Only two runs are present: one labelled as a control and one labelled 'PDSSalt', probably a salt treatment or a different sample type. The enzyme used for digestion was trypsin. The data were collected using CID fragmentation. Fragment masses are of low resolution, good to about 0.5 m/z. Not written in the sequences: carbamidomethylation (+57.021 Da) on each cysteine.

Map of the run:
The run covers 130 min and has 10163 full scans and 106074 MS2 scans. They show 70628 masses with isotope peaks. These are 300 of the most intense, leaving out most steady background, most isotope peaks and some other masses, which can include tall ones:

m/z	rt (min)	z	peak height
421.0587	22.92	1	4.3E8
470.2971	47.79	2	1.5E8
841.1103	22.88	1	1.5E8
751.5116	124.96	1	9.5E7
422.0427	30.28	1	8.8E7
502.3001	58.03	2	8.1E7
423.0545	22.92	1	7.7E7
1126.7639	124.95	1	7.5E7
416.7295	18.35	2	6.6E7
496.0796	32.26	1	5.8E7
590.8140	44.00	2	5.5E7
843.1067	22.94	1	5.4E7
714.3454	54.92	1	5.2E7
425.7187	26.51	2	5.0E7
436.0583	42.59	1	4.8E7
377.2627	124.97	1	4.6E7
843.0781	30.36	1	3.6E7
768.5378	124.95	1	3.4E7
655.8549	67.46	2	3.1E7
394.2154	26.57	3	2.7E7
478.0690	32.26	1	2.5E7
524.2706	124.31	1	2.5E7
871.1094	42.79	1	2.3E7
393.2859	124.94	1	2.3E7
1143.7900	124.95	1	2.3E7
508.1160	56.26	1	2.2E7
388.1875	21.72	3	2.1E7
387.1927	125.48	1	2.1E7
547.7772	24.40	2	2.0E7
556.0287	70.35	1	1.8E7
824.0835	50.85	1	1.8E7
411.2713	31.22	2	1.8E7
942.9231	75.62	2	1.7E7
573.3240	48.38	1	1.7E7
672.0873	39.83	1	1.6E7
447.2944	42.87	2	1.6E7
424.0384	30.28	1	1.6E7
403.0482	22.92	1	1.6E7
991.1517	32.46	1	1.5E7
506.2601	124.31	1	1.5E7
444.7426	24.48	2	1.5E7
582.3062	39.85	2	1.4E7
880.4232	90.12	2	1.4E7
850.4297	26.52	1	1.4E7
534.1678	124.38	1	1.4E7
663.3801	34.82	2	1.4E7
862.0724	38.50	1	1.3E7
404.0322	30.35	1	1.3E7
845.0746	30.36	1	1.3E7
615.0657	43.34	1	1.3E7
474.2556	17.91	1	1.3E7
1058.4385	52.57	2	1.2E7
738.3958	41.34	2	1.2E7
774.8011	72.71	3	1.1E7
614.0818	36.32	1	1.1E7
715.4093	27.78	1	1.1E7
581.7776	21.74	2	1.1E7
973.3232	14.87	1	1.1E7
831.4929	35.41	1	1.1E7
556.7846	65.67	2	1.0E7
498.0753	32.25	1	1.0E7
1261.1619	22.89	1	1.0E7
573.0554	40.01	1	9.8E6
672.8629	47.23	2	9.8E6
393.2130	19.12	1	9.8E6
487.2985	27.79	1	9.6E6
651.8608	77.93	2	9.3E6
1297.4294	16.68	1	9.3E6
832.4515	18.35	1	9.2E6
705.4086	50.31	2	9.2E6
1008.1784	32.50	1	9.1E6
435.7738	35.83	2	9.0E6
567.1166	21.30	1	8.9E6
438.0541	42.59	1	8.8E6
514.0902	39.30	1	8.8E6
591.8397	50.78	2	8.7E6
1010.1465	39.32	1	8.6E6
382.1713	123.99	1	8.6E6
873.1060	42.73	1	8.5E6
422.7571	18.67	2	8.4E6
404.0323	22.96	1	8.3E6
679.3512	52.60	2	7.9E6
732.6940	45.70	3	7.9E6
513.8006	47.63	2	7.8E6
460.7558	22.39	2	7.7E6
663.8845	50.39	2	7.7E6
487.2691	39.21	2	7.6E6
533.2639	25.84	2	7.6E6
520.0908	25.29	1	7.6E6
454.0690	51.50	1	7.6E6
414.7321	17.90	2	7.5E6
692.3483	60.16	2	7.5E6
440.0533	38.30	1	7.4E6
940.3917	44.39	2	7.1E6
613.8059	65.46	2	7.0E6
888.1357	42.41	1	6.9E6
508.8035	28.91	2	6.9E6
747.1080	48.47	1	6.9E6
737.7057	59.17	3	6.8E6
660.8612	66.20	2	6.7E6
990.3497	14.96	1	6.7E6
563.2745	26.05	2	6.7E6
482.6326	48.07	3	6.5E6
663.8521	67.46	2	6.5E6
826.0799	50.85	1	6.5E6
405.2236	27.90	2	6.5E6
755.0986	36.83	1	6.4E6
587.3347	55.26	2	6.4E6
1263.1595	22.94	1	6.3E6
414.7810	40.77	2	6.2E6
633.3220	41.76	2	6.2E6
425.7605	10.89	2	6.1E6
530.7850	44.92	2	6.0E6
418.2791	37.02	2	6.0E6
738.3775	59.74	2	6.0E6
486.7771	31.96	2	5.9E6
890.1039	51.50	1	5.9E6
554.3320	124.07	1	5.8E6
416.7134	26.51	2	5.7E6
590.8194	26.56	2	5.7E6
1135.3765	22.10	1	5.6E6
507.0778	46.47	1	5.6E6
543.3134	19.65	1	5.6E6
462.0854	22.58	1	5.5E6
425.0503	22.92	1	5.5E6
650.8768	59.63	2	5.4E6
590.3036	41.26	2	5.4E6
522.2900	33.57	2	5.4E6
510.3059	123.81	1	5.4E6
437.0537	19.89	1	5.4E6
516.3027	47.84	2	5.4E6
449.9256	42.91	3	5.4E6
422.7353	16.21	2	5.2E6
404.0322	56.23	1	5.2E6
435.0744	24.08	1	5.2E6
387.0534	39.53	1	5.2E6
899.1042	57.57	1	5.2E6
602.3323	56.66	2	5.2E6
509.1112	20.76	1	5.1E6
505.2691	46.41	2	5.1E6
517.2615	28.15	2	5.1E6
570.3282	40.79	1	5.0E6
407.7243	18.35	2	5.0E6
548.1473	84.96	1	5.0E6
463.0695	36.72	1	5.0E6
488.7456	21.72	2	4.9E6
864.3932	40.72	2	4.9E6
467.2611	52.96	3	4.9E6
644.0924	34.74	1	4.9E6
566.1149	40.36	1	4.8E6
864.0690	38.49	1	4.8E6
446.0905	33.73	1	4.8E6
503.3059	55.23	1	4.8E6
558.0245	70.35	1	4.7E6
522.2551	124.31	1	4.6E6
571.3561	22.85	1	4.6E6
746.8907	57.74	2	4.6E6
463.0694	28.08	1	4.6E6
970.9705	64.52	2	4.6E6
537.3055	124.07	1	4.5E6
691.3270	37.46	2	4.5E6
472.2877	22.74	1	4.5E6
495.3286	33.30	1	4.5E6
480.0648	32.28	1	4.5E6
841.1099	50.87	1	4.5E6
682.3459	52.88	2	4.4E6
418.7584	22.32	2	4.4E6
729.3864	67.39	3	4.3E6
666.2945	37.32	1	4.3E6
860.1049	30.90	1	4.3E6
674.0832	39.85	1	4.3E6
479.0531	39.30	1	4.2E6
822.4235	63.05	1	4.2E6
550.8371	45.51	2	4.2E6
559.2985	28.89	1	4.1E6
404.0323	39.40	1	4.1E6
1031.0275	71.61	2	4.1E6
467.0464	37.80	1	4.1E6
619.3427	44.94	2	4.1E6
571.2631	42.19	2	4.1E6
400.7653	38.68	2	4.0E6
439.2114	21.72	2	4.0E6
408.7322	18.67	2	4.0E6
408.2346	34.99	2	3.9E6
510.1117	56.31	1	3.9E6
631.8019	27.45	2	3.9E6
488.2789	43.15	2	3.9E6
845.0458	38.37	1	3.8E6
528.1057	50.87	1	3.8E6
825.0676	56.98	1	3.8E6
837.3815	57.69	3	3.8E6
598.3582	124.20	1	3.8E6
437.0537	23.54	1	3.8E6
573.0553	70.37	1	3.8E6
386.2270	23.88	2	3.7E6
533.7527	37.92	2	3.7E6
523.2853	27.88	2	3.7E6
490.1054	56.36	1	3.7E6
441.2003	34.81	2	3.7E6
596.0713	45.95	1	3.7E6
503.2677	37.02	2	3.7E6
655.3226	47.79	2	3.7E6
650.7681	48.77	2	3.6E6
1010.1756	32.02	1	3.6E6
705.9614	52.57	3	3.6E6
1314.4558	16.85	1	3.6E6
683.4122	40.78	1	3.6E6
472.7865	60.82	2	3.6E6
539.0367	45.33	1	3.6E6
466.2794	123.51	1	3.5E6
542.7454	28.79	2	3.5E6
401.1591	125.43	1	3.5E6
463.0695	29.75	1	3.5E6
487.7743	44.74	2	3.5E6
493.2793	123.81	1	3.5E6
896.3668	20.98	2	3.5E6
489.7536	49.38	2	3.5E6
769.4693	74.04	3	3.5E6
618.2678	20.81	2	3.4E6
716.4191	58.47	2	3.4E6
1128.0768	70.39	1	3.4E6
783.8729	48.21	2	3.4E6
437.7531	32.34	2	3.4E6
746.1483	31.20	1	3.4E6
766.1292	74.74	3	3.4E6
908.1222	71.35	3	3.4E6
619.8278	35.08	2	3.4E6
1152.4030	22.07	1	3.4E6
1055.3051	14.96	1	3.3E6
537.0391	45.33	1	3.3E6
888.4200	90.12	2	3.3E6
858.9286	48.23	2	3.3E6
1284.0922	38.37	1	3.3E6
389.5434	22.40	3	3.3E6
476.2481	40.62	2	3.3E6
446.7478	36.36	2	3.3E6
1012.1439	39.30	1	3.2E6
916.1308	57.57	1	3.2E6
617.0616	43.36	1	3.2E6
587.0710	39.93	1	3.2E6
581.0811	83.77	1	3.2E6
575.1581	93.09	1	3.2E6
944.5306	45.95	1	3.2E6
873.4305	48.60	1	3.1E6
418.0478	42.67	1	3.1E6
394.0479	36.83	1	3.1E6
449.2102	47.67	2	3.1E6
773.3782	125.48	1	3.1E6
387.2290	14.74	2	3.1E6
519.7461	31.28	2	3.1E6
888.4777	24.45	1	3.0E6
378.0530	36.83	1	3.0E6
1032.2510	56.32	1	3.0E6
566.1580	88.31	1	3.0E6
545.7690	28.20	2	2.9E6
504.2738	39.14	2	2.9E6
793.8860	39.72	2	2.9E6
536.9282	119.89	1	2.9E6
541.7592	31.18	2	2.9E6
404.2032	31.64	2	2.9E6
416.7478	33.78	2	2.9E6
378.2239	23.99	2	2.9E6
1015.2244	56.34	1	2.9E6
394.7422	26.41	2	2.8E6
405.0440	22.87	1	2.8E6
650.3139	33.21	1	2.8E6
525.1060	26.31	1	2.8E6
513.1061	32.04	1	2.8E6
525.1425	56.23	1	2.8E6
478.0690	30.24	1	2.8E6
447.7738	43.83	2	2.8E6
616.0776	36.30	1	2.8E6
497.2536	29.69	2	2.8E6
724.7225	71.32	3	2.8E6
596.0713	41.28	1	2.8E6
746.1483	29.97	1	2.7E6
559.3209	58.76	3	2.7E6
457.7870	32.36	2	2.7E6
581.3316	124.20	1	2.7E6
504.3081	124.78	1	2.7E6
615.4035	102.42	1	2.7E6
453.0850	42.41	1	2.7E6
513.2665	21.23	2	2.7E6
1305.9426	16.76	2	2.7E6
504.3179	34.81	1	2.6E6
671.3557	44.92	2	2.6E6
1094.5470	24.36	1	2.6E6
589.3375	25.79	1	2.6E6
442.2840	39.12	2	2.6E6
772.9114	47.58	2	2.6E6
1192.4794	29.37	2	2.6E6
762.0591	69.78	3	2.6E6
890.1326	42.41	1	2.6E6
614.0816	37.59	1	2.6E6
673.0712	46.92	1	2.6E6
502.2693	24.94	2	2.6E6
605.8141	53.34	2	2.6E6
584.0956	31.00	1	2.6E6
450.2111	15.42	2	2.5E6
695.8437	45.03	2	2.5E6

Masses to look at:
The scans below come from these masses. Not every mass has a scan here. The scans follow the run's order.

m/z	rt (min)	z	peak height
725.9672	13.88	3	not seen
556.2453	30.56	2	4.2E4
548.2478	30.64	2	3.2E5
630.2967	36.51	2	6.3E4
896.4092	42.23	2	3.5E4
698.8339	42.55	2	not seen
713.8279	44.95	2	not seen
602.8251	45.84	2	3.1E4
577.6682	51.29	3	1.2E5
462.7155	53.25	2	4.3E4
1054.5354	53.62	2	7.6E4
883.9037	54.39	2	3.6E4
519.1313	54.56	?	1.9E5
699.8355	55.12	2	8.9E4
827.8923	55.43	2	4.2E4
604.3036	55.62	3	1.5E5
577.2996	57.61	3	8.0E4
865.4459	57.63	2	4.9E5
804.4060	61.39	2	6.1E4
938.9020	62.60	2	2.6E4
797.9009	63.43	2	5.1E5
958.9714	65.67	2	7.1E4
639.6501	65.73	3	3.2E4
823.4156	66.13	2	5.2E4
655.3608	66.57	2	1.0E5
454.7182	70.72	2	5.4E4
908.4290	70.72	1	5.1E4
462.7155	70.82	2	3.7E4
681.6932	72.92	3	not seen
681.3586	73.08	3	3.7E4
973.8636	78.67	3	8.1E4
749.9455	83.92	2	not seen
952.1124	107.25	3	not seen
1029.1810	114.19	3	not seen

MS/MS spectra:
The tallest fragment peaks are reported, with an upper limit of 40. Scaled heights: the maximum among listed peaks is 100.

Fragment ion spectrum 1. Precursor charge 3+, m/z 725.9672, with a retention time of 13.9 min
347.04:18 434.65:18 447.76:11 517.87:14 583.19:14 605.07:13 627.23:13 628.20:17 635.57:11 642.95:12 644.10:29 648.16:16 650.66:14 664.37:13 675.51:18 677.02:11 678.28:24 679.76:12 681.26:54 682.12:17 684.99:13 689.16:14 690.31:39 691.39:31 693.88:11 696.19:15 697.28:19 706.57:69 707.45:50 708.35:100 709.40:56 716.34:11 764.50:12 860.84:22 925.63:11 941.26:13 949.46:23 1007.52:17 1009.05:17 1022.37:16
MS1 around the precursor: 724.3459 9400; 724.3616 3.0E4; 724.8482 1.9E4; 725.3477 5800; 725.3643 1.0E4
Proposed sequence: no reliable match

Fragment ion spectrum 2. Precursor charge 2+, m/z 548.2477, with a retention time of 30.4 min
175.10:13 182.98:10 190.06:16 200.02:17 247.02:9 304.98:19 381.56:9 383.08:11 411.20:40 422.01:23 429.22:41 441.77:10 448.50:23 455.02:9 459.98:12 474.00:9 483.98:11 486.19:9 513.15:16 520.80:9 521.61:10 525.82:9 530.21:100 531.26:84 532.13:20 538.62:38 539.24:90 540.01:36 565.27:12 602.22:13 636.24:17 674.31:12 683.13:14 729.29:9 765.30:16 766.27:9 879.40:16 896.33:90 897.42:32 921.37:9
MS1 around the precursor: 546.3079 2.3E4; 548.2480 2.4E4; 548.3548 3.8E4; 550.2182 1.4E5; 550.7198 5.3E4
Proposed sequence: AQMEADFQR
Match confidence: 99%
Fragment annotation: prec-H2O 2+ at 539.24; y7 at 896.33; y7 13C at 897.42; b2 at 200.02; y5 at 636.24; y6 at 765.30; b5-H2O at 513.15; y1 at 175.10; y4 at 565.27; y6 2+ at 383.08; b2-NH3 at 182.98; y6 13C at 766.27; b8 at 921.37

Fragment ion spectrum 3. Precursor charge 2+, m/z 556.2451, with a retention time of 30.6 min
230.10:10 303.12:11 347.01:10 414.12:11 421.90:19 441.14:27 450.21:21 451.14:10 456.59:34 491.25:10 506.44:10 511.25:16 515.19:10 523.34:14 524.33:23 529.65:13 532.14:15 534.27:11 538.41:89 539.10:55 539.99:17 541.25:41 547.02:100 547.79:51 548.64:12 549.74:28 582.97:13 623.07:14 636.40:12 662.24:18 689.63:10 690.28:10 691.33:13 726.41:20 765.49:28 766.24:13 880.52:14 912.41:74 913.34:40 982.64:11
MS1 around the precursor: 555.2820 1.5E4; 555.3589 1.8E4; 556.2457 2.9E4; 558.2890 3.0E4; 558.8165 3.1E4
Relative to scan 2, this peptide measures about 15.99 Da heavier. Recurring here: scan 2's y5 and y6. Moved by the same mass: that scan's y7 to 912.41.
Proposed sequence: AQM(ox)EADFQR
Match confidence: 99%
Fragment annotation: prec-H2O 2+ at 547.02; y7 at 912.41; y7 13C at 913.34; y7 2+ at 456.59; y6 at 765.49; y3 at 450.21; b6 at 662.24; y5 at 636.40; y2 at 303.12; b3 at 347.01

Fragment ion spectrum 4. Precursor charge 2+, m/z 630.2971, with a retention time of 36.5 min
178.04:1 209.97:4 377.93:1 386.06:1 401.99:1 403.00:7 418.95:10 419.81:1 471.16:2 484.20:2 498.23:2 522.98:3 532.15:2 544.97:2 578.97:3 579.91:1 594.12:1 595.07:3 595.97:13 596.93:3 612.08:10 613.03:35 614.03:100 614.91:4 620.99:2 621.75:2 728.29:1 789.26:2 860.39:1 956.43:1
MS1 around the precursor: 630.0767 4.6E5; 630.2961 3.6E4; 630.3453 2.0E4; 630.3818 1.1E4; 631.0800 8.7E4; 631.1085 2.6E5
Proposed sequence: (ac)-ATANADAAEVER
Match confidence: 90%
Fragment annotation: y3 at 403.00; y7 at 789.26; y4 at 532.15; b5 at 471.16

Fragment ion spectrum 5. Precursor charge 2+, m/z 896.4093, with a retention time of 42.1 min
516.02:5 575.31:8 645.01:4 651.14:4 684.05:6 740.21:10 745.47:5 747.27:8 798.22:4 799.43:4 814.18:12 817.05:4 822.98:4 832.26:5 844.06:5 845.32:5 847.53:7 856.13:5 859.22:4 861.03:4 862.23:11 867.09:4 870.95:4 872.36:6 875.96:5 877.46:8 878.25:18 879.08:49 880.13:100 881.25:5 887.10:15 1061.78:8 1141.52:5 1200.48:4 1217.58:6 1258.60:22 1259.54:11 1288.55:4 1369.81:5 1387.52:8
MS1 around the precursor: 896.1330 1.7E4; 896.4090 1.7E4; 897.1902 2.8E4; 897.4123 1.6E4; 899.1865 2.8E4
Proposed sequence: DTETSPADETAVAVEEK
Match confidence: 90%
Fragment annotation: y12 at 1258.60; prec-H2O 2+ at 887.10; y12 13C at 1259.54; b14 at 1387.52; y5 at 575.31; b12 at 1217.58; b14-H2O at 1369.81; y7 at 745.47; b8-H2O at 799.43; b13 at 1288.55

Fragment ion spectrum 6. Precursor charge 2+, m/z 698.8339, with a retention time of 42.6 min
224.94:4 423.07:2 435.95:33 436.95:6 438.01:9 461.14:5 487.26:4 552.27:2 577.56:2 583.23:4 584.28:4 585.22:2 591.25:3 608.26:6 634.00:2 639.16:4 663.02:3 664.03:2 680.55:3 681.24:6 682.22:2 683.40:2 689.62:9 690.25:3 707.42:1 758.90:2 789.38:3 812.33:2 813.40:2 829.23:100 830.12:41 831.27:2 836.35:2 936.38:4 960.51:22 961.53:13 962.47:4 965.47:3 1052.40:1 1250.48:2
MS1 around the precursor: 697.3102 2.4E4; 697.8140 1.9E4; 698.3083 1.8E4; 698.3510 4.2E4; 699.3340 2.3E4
Proposed sequence: GADTSEEVFSQVK
Match confidence: 90%
Fragment annotation: prec-H2O 2+ at 689.62; y5 at 608.26; y4 at 461.14; b9 at 936.38; b7 at 690.25; y8 at 965.47; b8 at 789.38; y5-NH3 at 591.25; y7 at 836.35; y6 at 707.42

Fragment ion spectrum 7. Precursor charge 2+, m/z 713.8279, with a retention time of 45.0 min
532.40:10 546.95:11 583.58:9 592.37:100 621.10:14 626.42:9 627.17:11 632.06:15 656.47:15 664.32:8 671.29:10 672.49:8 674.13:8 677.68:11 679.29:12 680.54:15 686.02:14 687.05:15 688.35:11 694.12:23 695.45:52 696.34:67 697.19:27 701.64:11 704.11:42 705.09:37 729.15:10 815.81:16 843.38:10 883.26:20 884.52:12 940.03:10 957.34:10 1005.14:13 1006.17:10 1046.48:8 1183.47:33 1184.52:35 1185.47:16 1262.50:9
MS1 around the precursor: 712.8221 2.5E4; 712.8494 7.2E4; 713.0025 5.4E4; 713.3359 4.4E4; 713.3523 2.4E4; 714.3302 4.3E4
Proposed sequence: ENPENYQEYIK
Match confidence: 70%
Alternative assignments: none of these (prob. 30%)
Fragment annotation: y9 2+ at 592.37; y9 at 1183.47; y5 at 680.54; y6 at 843.38; b6-H2O at 729.15; y7 at 957.34; b10-H2O at 1262.50

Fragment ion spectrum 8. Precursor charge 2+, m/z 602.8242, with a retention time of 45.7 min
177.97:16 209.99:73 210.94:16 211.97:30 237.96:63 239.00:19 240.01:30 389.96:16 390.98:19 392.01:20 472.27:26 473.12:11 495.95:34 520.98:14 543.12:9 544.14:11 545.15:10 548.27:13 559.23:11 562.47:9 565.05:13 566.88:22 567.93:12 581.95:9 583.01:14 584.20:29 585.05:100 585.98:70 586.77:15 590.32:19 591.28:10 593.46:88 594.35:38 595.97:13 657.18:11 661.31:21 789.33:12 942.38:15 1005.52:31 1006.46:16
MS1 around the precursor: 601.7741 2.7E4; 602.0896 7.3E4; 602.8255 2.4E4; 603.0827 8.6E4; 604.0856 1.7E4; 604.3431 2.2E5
Proposed sequence: VVDTQIMLER isolated at M+1
Match confidence: 65%
Alternative assignments: none of these (prob. 35%)
Fragment annotation: prec-H2O 2+ at 593.46; y8 at 1005.52; y5 at 661.31; y8 13C at 1006.46; y4 at 548.27; y6 at 789.33; b5 at 543.12

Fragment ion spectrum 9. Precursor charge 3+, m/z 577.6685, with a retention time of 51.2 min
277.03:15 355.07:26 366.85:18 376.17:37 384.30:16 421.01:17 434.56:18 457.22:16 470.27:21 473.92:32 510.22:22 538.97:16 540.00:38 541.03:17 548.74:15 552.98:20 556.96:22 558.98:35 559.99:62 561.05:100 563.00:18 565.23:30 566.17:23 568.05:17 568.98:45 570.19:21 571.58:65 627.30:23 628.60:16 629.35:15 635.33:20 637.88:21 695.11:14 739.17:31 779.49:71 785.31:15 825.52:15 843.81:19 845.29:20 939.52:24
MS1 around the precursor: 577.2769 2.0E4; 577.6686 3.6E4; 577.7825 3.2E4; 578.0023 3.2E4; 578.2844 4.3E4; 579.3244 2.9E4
Proposed sequence: VHLATIPITGTGINPAR
Match confidence: 99%
Fragment annotation: prec-H2O 3+ at 571.58; b9 2+ at 473.92; y6 at 627.30; b13 2+ at 637.88; b6 at 635.33; b8 at 845.29; b11 2+ at 552.98; b7 2+ at 366.85; b4 at 421.01; y4 at 457.22; y8-H2O 2+ at 384.30; y11 2+ at 548.74; y8 at 785.31; b14 2+ at 695.11

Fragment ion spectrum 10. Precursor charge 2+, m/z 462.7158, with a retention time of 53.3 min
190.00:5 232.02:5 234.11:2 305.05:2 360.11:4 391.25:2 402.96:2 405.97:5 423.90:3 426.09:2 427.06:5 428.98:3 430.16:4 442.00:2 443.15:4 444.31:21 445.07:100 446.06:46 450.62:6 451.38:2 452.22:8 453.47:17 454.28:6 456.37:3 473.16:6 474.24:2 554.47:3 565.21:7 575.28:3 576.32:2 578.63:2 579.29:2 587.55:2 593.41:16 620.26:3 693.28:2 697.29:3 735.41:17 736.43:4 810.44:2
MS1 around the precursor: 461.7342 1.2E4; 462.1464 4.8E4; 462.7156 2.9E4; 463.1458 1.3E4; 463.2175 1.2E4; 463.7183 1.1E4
Proposed sequence: (ac)-M(ox)DFLQGR
Match confidence: 99%
Fragment annotation: y6 at 735.41; prec-H2O 2+ at 453.47; b3 at 452.22; b4 at 565.21; y4 at 473.16; b1 at 190.00; y2 at 232.02; y6 13C at 736.43; y3 at 360.11; y5 at 620.26; b2 at 305.05; y4 13C at 474.24

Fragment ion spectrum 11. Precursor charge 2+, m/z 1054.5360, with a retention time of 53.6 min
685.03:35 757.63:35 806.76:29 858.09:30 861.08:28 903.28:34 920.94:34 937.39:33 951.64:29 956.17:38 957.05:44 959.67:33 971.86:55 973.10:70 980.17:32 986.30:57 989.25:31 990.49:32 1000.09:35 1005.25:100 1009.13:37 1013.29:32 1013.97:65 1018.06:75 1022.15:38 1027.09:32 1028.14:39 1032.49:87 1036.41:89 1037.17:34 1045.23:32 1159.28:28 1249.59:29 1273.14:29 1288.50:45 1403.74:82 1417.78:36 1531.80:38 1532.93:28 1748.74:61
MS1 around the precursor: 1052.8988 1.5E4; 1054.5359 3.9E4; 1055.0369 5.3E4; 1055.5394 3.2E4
Proposed sequence: FSTQIKDEEGNPAFAIVNK
Match confidence: 99%
Fragment annotation: y13 at 1403.74; b16 at 1748.74; y12 at 1288.50; y14 at 1531.80; b13 at 1417.78; y17 2+ at 937.39; prec-H2O 2+ at 1045.23; b11 at 1249.59; y14 13C at 1532.93; y11 at 1159.28

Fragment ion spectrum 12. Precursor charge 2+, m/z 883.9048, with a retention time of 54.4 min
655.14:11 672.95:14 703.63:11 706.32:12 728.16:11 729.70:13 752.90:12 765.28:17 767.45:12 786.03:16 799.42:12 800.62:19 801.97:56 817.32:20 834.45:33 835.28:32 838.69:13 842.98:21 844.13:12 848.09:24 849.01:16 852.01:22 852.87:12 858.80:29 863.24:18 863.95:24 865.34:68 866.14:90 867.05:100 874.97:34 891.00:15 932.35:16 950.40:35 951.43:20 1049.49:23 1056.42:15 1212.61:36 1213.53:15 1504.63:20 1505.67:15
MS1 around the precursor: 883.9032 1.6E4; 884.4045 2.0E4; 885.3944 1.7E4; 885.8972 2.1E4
Proposed sequence: YVEYYVDEEETSLK
Match confidence: 99%
Fragment annotation: y10 at 1212.61; y8 at 950.40; prec-H2O 2+ at 874.97; y9 at 1049.49; b6 at 817.32; y12 at 1504.63; y8 13C at 951.43; b7 at 932.35; y10 13C at 1213.53; y12 13C at 1505.67; y6 at 706.32; b6-H2O at 799.42; y12 2+ at 752.90

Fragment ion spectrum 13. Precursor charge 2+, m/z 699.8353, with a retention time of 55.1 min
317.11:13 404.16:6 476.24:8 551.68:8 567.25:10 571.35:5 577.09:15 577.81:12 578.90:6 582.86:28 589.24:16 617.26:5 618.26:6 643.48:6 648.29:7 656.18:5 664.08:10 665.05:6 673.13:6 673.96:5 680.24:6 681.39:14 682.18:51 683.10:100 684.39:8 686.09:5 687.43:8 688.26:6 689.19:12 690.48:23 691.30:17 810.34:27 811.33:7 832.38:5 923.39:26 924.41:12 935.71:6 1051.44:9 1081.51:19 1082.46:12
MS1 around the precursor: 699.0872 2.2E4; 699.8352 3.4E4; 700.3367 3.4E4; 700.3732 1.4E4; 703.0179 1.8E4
Proposed sequence: SFLQLQDYNDR
Match confidence: 99%
Fragment annotation: y5 at 682.18; y9 2+ at 582.86; y6 at 810.34; y7 at 923.39; a9 at 1081.51; b5 at 589.24; y7 13C at 924.41; y4 at 567.25; y8 at 1051.44; b4 at 476.24; y6 13C at 811.33; y3 at 404.16; b5-H2O at 571.35; b7 at 832.38

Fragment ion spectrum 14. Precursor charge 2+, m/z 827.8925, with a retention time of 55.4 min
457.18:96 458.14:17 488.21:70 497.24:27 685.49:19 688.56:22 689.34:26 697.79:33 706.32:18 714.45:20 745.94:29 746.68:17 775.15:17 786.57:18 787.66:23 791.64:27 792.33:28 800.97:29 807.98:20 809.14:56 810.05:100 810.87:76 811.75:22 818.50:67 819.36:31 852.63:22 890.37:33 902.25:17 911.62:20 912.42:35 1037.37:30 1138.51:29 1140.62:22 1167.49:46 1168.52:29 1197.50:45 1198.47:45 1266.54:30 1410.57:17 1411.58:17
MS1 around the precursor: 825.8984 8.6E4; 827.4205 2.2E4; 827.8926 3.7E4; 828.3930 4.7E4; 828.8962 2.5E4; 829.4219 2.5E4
Proposed sequence: IFQQTFECLPDEK
Match confidence: 99%
Fragment annotation: y4 at 488.21; prec-H2O 2+ at 818.50; b9 at 1167.49; y11 2+ at 697.79; y7 at 890.37; y10 at 1266.54; y8 or b8-NH3 at 1037.37; b9 13C at 1168.52; y9 at 1138.51

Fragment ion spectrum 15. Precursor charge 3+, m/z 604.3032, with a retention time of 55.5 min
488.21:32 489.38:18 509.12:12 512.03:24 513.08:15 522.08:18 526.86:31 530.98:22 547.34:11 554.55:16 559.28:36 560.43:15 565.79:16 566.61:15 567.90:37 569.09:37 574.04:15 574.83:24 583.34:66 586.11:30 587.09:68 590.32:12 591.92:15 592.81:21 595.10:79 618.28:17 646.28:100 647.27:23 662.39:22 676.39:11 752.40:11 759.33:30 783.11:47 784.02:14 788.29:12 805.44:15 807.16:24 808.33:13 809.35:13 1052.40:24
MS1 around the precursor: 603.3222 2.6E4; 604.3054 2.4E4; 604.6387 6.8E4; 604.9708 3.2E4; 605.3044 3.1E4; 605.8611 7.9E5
Proposed sequence: VFDKDQDGFISAAELR
Match confidence: 90%
Fragment annotation: y6 at 646.28; b10 2+ at 583.34; y14 2+ at 783.11; y5 at 559.28; y4 at 488.21; b9 2+ at 526.86; y7 at 759.33; b9 at 1052.40; y6 13C at 647.27; b12 2+ at 662.39; y5 13C at 560.43

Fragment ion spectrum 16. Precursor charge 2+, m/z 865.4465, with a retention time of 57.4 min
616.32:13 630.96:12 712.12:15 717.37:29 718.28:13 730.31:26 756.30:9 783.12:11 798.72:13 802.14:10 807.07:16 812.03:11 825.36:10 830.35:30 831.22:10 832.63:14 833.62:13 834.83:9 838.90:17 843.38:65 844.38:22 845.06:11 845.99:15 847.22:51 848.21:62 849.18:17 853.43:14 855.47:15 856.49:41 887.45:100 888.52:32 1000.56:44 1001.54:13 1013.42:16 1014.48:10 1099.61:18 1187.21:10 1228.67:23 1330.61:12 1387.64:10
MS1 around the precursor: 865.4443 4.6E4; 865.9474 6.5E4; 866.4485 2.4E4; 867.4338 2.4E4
Proposed sequence: TGEDVEVIGLTESGPVK
Match confidence: 99%
Fragment annotation: y9 at 887.45; b8 at 843.38; y10 at 1000.56; prec-H2O 2+ at 856.49; y9 13C at 888.52; y8 at 830.35; y7 at 717.37; b7 at 730.31; y12 at 1228.67; b8 13C at 844.38; y11 at 1099.61; b10 at 1013.42; y6 at 616.32; y7 13C at 718.28; y10 13C at 1001.54; b13 at 1330.61; y8 13C at 831.22; b10 13C at 1014.48; b8-H2O at 825.36; b14 at 1387.64

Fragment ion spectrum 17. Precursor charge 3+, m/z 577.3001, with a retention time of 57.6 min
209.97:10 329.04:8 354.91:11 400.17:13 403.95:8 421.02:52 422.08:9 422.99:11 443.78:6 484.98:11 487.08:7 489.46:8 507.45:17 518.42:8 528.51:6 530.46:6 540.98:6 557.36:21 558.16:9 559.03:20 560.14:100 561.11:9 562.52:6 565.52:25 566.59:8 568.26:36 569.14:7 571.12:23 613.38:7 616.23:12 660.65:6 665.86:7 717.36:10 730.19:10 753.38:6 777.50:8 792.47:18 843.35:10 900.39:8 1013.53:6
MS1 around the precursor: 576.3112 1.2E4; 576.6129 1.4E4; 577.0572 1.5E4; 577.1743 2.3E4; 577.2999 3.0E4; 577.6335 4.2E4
Same neutral mass as scan 16, at another charge and at about the same time. Recurring here: scan 16's b7, b8, b10, y6 and y7.
Proposed sequence: TGEDVEVIGLTESGPVK
Match confidence: 90%
Fragment annotation: b16 2+ at 792.47; b10 2+ at 507.45; y4 at 400.17; y6 at 616.23; y7 at 717.36; b8 at 843.35; b7 at 730.19; b9 at 900.39; y15-H2O 2+ at 777.50; b13 2+ at 665.86; b12-H2O 2+ at 613.38; y5 at 487.08; b10 at 1013.53

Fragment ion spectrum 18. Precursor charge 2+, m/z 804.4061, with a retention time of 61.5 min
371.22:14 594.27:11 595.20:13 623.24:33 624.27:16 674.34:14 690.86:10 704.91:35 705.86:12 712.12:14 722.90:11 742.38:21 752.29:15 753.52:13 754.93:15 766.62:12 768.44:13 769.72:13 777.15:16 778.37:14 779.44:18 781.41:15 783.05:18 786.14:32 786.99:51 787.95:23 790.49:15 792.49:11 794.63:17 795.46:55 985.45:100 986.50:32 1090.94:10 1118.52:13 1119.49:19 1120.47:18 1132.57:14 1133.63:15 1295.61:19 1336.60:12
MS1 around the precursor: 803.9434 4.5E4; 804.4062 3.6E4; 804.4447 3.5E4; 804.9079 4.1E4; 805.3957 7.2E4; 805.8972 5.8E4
Proposed sequence: ALQYFPTIEDPSAR
Match confidence: 99%
Fragment annotation: y9 at 985.45; prec-H2O 2+ at 795.46; b5 at 623.24; y9 13C at 986.50; y11 at 1295.61; b5 13C at 624.27; y10 at 1132.57; y6 at 674.34; a5 at 595.20

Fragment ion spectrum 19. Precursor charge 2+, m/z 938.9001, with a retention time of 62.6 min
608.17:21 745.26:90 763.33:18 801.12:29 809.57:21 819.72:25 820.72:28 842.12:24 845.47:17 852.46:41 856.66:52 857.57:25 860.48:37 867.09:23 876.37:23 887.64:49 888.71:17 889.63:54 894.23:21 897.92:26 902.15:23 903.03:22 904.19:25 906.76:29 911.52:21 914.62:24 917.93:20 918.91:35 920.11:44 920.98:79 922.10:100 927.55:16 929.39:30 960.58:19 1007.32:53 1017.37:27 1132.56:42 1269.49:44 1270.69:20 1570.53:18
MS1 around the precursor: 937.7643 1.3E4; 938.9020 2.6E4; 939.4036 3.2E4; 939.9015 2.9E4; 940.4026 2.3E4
Proposed sequence: GYCQVDFFDPGAAAACK
Match confidence: 90%
Fragment annotation: y8 at 745.26; y10 at 1007.32; y12 at 1269.49; b9 at 1132.56; y9 at 860.48; b8 at 1017.37; b5 at 608.17; b15 at 1570.53

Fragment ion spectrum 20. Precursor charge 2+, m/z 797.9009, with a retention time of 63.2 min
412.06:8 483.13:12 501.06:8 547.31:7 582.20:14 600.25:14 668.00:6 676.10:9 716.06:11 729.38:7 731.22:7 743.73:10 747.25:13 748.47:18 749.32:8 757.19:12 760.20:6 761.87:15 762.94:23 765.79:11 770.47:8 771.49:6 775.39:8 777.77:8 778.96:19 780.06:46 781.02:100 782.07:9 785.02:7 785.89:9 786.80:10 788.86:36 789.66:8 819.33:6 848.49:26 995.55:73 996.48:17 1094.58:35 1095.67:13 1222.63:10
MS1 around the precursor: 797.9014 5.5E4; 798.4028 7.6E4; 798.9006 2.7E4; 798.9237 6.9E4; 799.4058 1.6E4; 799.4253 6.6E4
Proposed sequence: EDQGAVFSTIETVAK
Match confidence: 99%
Fragment annotation: y9 at 995.55; prec-H2O 2+ at 788.86; y10 at 1094.58; y8 at 848.49; y9 13C at 996.48; b6 at 600.25; b6-H2O at 582.20; y10 13C at 1095.67; b7 at 747.25; b5-H2O at 483.13; y12 at 1222.63; y13 2+ at 676.10; b5 at 501.06; b4-H2O at 412.06; b7-H2O at 729.38; y5 at 547.31

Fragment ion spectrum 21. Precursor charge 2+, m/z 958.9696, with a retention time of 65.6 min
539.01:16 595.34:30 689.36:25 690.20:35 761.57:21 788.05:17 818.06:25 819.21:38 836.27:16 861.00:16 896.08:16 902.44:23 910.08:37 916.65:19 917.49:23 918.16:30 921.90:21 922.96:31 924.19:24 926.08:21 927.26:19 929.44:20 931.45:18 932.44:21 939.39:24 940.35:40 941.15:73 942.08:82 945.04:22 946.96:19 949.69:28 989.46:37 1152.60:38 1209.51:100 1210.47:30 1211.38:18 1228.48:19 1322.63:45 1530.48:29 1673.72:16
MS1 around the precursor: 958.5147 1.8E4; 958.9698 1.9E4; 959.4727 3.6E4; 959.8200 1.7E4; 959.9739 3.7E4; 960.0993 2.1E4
Proposed sequence: AAGMTYIGYSNVCAALVR
Match confidence: 99%
Fragment annotation: y11 at 1209.51; y12 at 1322.63; y10 at 1152.60; y9 at 989.46; b7-H2O at 690.20; b6 at 595.34; y11 13C at 1210.47; b15 at 1530.48; prec-H2O 2+ at 949.69; y6 at 689.36; y8 at 902.44; b12 at 1228.48

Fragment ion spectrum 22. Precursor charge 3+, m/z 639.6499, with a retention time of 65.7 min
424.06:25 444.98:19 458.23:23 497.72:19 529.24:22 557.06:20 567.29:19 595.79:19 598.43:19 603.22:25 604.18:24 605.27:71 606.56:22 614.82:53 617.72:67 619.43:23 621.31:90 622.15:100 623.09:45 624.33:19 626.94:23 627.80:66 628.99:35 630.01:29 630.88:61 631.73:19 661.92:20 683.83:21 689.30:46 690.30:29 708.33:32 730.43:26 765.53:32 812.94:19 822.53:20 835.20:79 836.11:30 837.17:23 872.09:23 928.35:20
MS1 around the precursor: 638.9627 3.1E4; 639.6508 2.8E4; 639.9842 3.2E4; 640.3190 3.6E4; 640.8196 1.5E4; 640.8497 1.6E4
Proposed sequence: AAGMTYIGYSNVCAALVR
Match confidence: 90%
Fragment annotation: y11 2+ at 605.27; b12 2+ at 614.82; y6 at 689.30; b8 or b15 2+ at 765.53; b7 at 708.33; b14 2+ at 730.43; y4 at 458.23; b17 2+ at 872.09; y5 at 529.24; b16 2+ at 822.53; b9 at 928.35; y12 2+ at 661.92

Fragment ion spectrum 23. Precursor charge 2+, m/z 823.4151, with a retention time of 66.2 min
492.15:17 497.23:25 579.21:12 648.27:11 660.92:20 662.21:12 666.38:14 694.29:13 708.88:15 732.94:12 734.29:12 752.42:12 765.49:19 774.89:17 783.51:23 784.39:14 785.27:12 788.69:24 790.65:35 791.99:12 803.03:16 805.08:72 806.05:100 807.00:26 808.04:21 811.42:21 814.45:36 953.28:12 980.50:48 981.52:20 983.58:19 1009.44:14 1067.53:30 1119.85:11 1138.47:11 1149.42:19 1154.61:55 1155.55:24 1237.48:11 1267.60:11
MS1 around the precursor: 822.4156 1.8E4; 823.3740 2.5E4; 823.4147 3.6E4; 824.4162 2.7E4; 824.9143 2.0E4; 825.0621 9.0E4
Proposed sequence: SGYAISSPVFAEYVR
Match confidence: 90%
Fragment annotation: y10 at 1154.61; y8 at 980.50; prec-H2O 2+ at 814.45; y9 at 1067.53; y10 13C at 1155.55; y8 13C at 981.52; b5 at 492.15; y6 at 784.39; b7 at 666.38; b10 at 1009.44; b6 at 579.21; y11 at 1267.60; b7-H2O at 648.27

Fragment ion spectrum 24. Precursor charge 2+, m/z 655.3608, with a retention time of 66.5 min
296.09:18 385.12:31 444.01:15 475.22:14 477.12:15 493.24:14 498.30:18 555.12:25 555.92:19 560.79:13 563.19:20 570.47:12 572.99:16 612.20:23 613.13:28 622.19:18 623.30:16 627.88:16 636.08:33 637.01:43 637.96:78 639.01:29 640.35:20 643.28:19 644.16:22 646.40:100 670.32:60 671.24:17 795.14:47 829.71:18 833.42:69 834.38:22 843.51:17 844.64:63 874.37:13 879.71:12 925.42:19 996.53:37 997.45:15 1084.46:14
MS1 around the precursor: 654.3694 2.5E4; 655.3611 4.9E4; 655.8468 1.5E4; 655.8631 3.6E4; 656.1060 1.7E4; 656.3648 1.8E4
Proposed sequence: LSLYYGDLPIR
Match confidence: 99%
Fragment annotation: prec-H2O 2+ at 646.40; y7 at 833.42; y6 at 670.32; y8 at 996.53; y3 at 385.12; y7 13C at 834.38; b5 at 640.35; b8 at 925.42; b3-H2O at 296.09; y4 at 498.30; b5-H2O at 622.19; y6 13C at 671.24; b4 at 477.12; y8 13C at 997.45

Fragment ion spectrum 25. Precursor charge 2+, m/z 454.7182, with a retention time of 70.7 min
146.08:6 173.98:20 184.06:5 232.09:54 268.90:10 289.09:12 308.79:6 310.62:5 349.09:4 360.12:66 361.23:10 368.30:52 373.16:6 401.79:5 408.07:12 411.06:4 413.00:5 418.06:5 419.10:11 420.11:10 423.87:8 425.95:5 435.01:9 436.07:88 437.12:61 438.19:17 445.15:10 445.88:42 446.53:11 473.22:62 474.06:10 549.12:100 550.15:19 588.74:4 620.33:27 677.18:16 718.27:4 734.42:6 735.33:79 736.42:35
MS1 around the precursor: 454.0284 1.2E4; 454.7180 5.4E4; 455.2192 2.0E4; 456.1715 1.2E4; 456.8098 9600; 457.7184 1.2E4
Compared with scan 10, this peptide measures about 16.00 Da lighter. Shared peaks include scan 10's y2, y3, y4, y5 and y6. Shifted by that mass: scan 10's b1 to 173.98, b2 to 289.09, b3 to 436.07, b4 to 549.12.
Proposed sequence: (ac)-MDFLQGR
Match confidence: 99%
Fragment annotation: b4 at 549.12; b3 at 436.07; y6 at 735.33; y3 at 360.12; y4 at 473.22; y2 at 232.09; y6 2+ at 368.30; prec-H2O 2+ at 445.88; y6 13C at 736.42; y5 at 620.33; b1 at 173.98; b4 13C at 550.15; b5 at 677.18; b2 at 289.09; a3 at 408.07; b3-NH3 at 419.10; y4 13C at 474.06; y3 13C at 361.23; a1 at 146.08; b6 at 734.42; y5 2+ at 310.62; b3-H2O at 418.06; y6-NH3 at 718.27

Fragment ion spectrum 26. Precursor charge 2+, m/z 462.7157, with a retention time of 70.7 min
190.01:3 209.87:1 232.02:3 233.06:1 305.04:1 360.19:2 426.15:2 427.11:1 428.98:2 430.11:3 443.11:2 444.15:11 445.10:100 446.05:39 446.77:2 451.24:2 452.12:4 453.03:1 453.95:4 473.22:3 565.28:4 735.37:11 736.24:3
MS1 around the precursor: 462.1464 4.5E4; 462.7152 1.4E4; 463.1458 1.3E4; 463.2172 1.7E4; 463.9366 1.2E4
Same precursor as scan 10, but 17 min later. Recurring here: scan 10's b1, b2, b3, b4, y2, y3, y4 and y6.
Proposed sequence: (ac)-M(ox)DFLQGR
Match confidence: 90%
Fragment annotation: y6 at 735.37; b4 at 565.28; b3 at 452.12; b1 at 190.01; y6 13C at 736.24; y4 at 473.22; y2 at 232.02; y3 at 360.19; b3 13C at 453.03; b2 at 305.04

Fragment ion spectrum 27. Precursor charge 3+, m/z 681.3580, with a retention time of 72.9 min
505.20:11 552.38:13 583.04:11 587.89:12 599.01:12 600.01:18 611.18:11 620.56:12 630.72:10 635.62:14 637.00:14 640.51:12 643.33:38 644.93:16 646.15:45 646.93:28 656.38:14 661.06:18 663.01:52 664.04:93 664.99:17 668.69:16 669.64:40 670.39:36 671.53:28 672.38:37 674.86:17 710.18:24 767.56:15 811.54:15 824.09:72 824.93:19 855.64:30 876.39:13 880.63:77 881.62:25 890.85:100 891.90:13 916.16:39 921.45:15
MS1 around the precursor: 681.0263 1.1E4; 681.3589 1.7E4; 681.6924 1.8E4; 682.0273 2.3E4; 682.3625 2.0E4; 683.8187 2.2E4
Proposed sequence: NPALLDWEVKEEIMNLK
Match confidence: 99%
Fragment annotation: y14 2+ at 880.63; y13 2+ at 824.09; y15 2+ at 916.16; y11 2+ at 710.18; y12 2+ at 767.56; y9 2+ at 552.38; y7 at 876.39; y4 at 505.20

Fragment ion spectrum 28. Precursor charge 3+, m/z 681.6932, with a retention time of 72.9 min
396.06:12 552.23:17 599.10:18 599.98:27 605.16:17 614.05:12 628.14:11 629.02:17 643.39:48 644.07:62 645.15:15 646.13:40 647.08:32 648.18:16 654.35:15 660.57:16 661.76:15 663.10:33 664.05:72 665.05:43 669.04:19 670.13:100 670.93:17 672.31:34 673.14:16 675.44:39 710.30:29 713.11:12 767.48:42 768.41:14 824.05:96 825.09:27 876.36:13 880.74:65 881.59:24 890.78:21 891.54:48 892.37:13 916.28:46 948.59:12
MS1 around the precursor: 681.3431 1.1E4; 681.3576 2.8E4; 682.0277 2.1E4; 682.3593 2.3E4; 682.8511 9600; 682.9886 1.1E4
Proposed sequence: NPALLDWEVKEEIMNLK isolated at M+1
Match confidence: 99%
Fragment annotation: y13 2+ at 824.05; y14 2+ at 880.74; y16 3+ at 643.39; y15 2+ at 916.28; y12 2+ at 767.48; prec-H2O 3+ at 675.44; y11 2+ at 710.30; y9 2+ at 552.23; y7 at 876.36; b4 at 396.06; b12 2+ at 713.11; b16 2+ at 948.59

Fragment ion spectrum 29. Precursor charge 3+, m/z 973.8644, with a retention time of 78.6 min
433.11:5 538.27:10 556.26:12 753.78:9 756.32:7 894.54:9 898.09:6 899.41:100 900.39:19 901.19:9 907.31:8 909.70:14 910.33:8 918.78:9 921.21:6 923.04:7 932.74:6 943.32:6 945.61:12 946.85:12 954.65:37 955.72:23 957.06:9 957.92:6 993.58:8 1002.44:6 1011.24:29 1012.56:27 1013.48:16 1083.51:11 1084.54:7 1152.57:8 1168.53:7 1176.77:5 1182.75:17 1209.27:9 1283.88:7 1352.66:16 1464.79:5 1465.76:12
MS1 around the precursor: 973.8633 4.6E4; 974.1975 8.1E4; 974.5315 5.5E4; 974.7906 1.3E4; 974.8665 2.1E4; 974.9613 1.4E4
Proposed sequence: LLESLPQGASGVAGLAGSDLALPAQVASAQK
Match confidence: 90%
Fragment annotation: y9 at 899.41; b21 2+ at 954.65; b22 2+ at 1011.24; y10 at 1012.56; y9 13C at 900.39; y26 2+ at 1182.75; y10 13C at 1013.48; b21-H2O 2+ at 945.61; b5 at 556.26; y11 at 1083.51; b5-H2O at 538.27; b20 2+ at 918.78; b12 at 1152.57; y11 13C at 1084.54; b16 at 1464.79; y4 at 433.11

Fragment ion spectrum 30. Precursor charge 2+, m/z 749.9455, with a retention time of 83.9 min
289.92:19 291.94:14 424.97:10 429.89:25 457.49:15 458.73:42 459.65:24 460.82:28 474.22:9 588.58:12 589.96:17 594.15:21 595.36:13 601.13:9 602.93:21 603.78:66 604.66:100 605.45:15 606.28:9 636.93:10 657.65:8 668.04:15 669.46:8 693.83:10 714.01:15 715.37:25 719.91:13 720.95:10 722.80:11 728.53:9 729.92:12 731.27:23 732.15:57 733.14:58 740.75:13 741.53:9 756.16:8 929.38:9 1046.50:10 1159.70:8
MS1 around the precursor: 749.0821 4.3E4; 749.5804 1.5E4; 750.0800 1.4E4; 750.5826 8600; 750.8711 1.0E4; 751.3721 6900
Proposed sequence: LLLITDVSGILADR
Match confidence: 45%
Alternative assignments: LLLLTDVSGILADR (prob. 45%)
The I/L forms fit the peaks equally well.
Fragment annotation for the leading candidate: y7 at 731.27; y2 at 289.92; prec-H2O 2+ at 740.75; y10 at 1046.50; y12 2+ at 636.93; y4 at 474.22; b6 at 669.46; y11 at 1159.70

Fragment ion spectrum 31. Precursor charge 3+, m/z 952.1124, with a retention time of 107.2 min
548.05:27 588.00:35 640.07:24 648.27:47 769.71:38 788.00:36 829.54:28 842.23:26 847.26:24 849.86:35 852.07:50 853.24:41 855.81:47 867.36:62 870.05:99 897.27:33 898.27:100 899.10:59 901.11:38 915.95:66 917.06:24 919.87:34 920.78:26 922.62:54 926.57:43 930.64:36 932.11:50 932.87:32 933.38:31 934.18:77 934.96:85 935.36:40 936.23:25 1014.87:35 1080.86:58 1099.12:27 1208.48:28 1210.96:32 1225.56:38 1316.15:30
Proposed sequence: no confident match

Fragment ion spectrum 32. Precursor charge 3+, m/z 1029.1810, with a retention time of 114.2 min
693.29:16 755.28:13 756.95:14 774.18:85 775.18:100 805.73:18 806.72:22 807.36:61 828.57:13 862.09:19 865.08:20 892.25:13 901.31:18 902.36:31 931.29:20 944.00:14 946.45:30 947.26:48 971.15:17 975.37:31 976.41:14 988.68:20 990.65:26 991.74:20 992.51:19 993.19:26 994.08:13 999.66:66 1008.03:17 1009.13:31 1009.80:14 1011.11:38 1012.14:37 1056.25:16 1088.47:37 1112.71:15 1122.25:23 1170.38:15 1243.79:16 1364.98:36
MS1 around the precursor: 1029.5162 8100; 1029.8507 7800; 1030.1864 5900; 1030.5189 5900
Proposed sequence: (ac)-TTLNQFDLLGDVDNDDPTQLLAAAAAAAAK
Match confidence: 90%
Fragment annotation: y21 2+ at 999.66; b9 at 1088.47; y27 2+ at 1364.98; b8 at 975.37; b18 2+ at 1009.13; y17 2+ at 806.72; y20 2+ at 971.15; y22 2+ at 1056.25; y25 2+ at 1243.79; y23 2+ at 1112.71; y24 2+ or y13 at 1170.38; b8 13C at 976.41; y10 at 828.57

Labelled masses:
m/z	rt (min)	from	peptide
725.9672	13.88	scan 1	unknown
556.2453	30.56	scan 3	AQM(ox)EADFQR
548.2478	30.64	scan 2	AQMEADFQR
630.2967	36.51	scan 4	(ac)-ATANADAAEVER
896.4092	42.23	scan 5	DTETSPADETAVAVEEK
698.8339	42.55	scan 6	GADTSEEVFSQVK
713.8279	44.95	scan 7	ENPENYQEYIK (uncertain)
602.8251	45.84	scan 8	VVDTQIMLER isolated at M+1 (uncertain)
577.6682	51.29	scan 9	VHLATIPITGTGINPAR
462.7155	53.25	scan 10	(ac)-M(ox)DFLQGR
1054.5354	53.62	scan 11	FSTQIKDEEGNPAFAIVNK
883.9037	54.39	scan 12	YVEYYVDEEETSLK
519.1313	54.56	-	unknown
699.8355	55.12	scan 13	SFLQLQDYNDR
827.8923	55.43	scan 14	IFQQTFECLPDEK
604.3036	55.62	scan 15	VFDKDQDGFISAAELR
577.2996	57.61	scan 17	TGEDVEVIGLTESGPVK
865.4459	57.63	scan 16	TGEDVEVIGLTESGPVK
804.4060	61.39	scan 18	ALQYFPTIEDPSAR
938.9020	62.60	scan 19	GYCQVDFFDPGAAAACK
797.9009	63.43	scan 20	EDQGAVFSTIETVAK
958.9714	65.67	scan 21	AAGMTYIGYSNVCAALVR
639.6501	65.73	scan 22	AAGMTYIGYSNVCAALVR
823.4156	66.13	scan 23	SGYAISSPVFAEYVR
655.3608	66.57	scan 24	LSLYYGDLPIR
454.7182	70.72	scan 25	(ac)-MDFLQGR
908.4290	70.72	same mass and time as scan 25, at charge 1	(ac)-MDFLQGR
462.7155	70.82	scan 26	(ac)-M(ox)DFLQGR
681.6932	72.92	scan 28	NPALLDWEVKEEIMNLK isolated at M+1
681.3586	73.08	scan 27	NPALLDWEVKEEIMNLK
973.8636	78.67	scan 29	LLESLPQGASGVAGLAGSDLALPAQVASAQK
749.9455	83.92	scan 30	LLLITDVSGILADR (I or L uncertain)
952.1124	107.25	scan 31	unknown
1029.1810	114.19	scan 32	(ac)-TTLNQFDLLGDVDNDDPTQLLAAAAAAAAK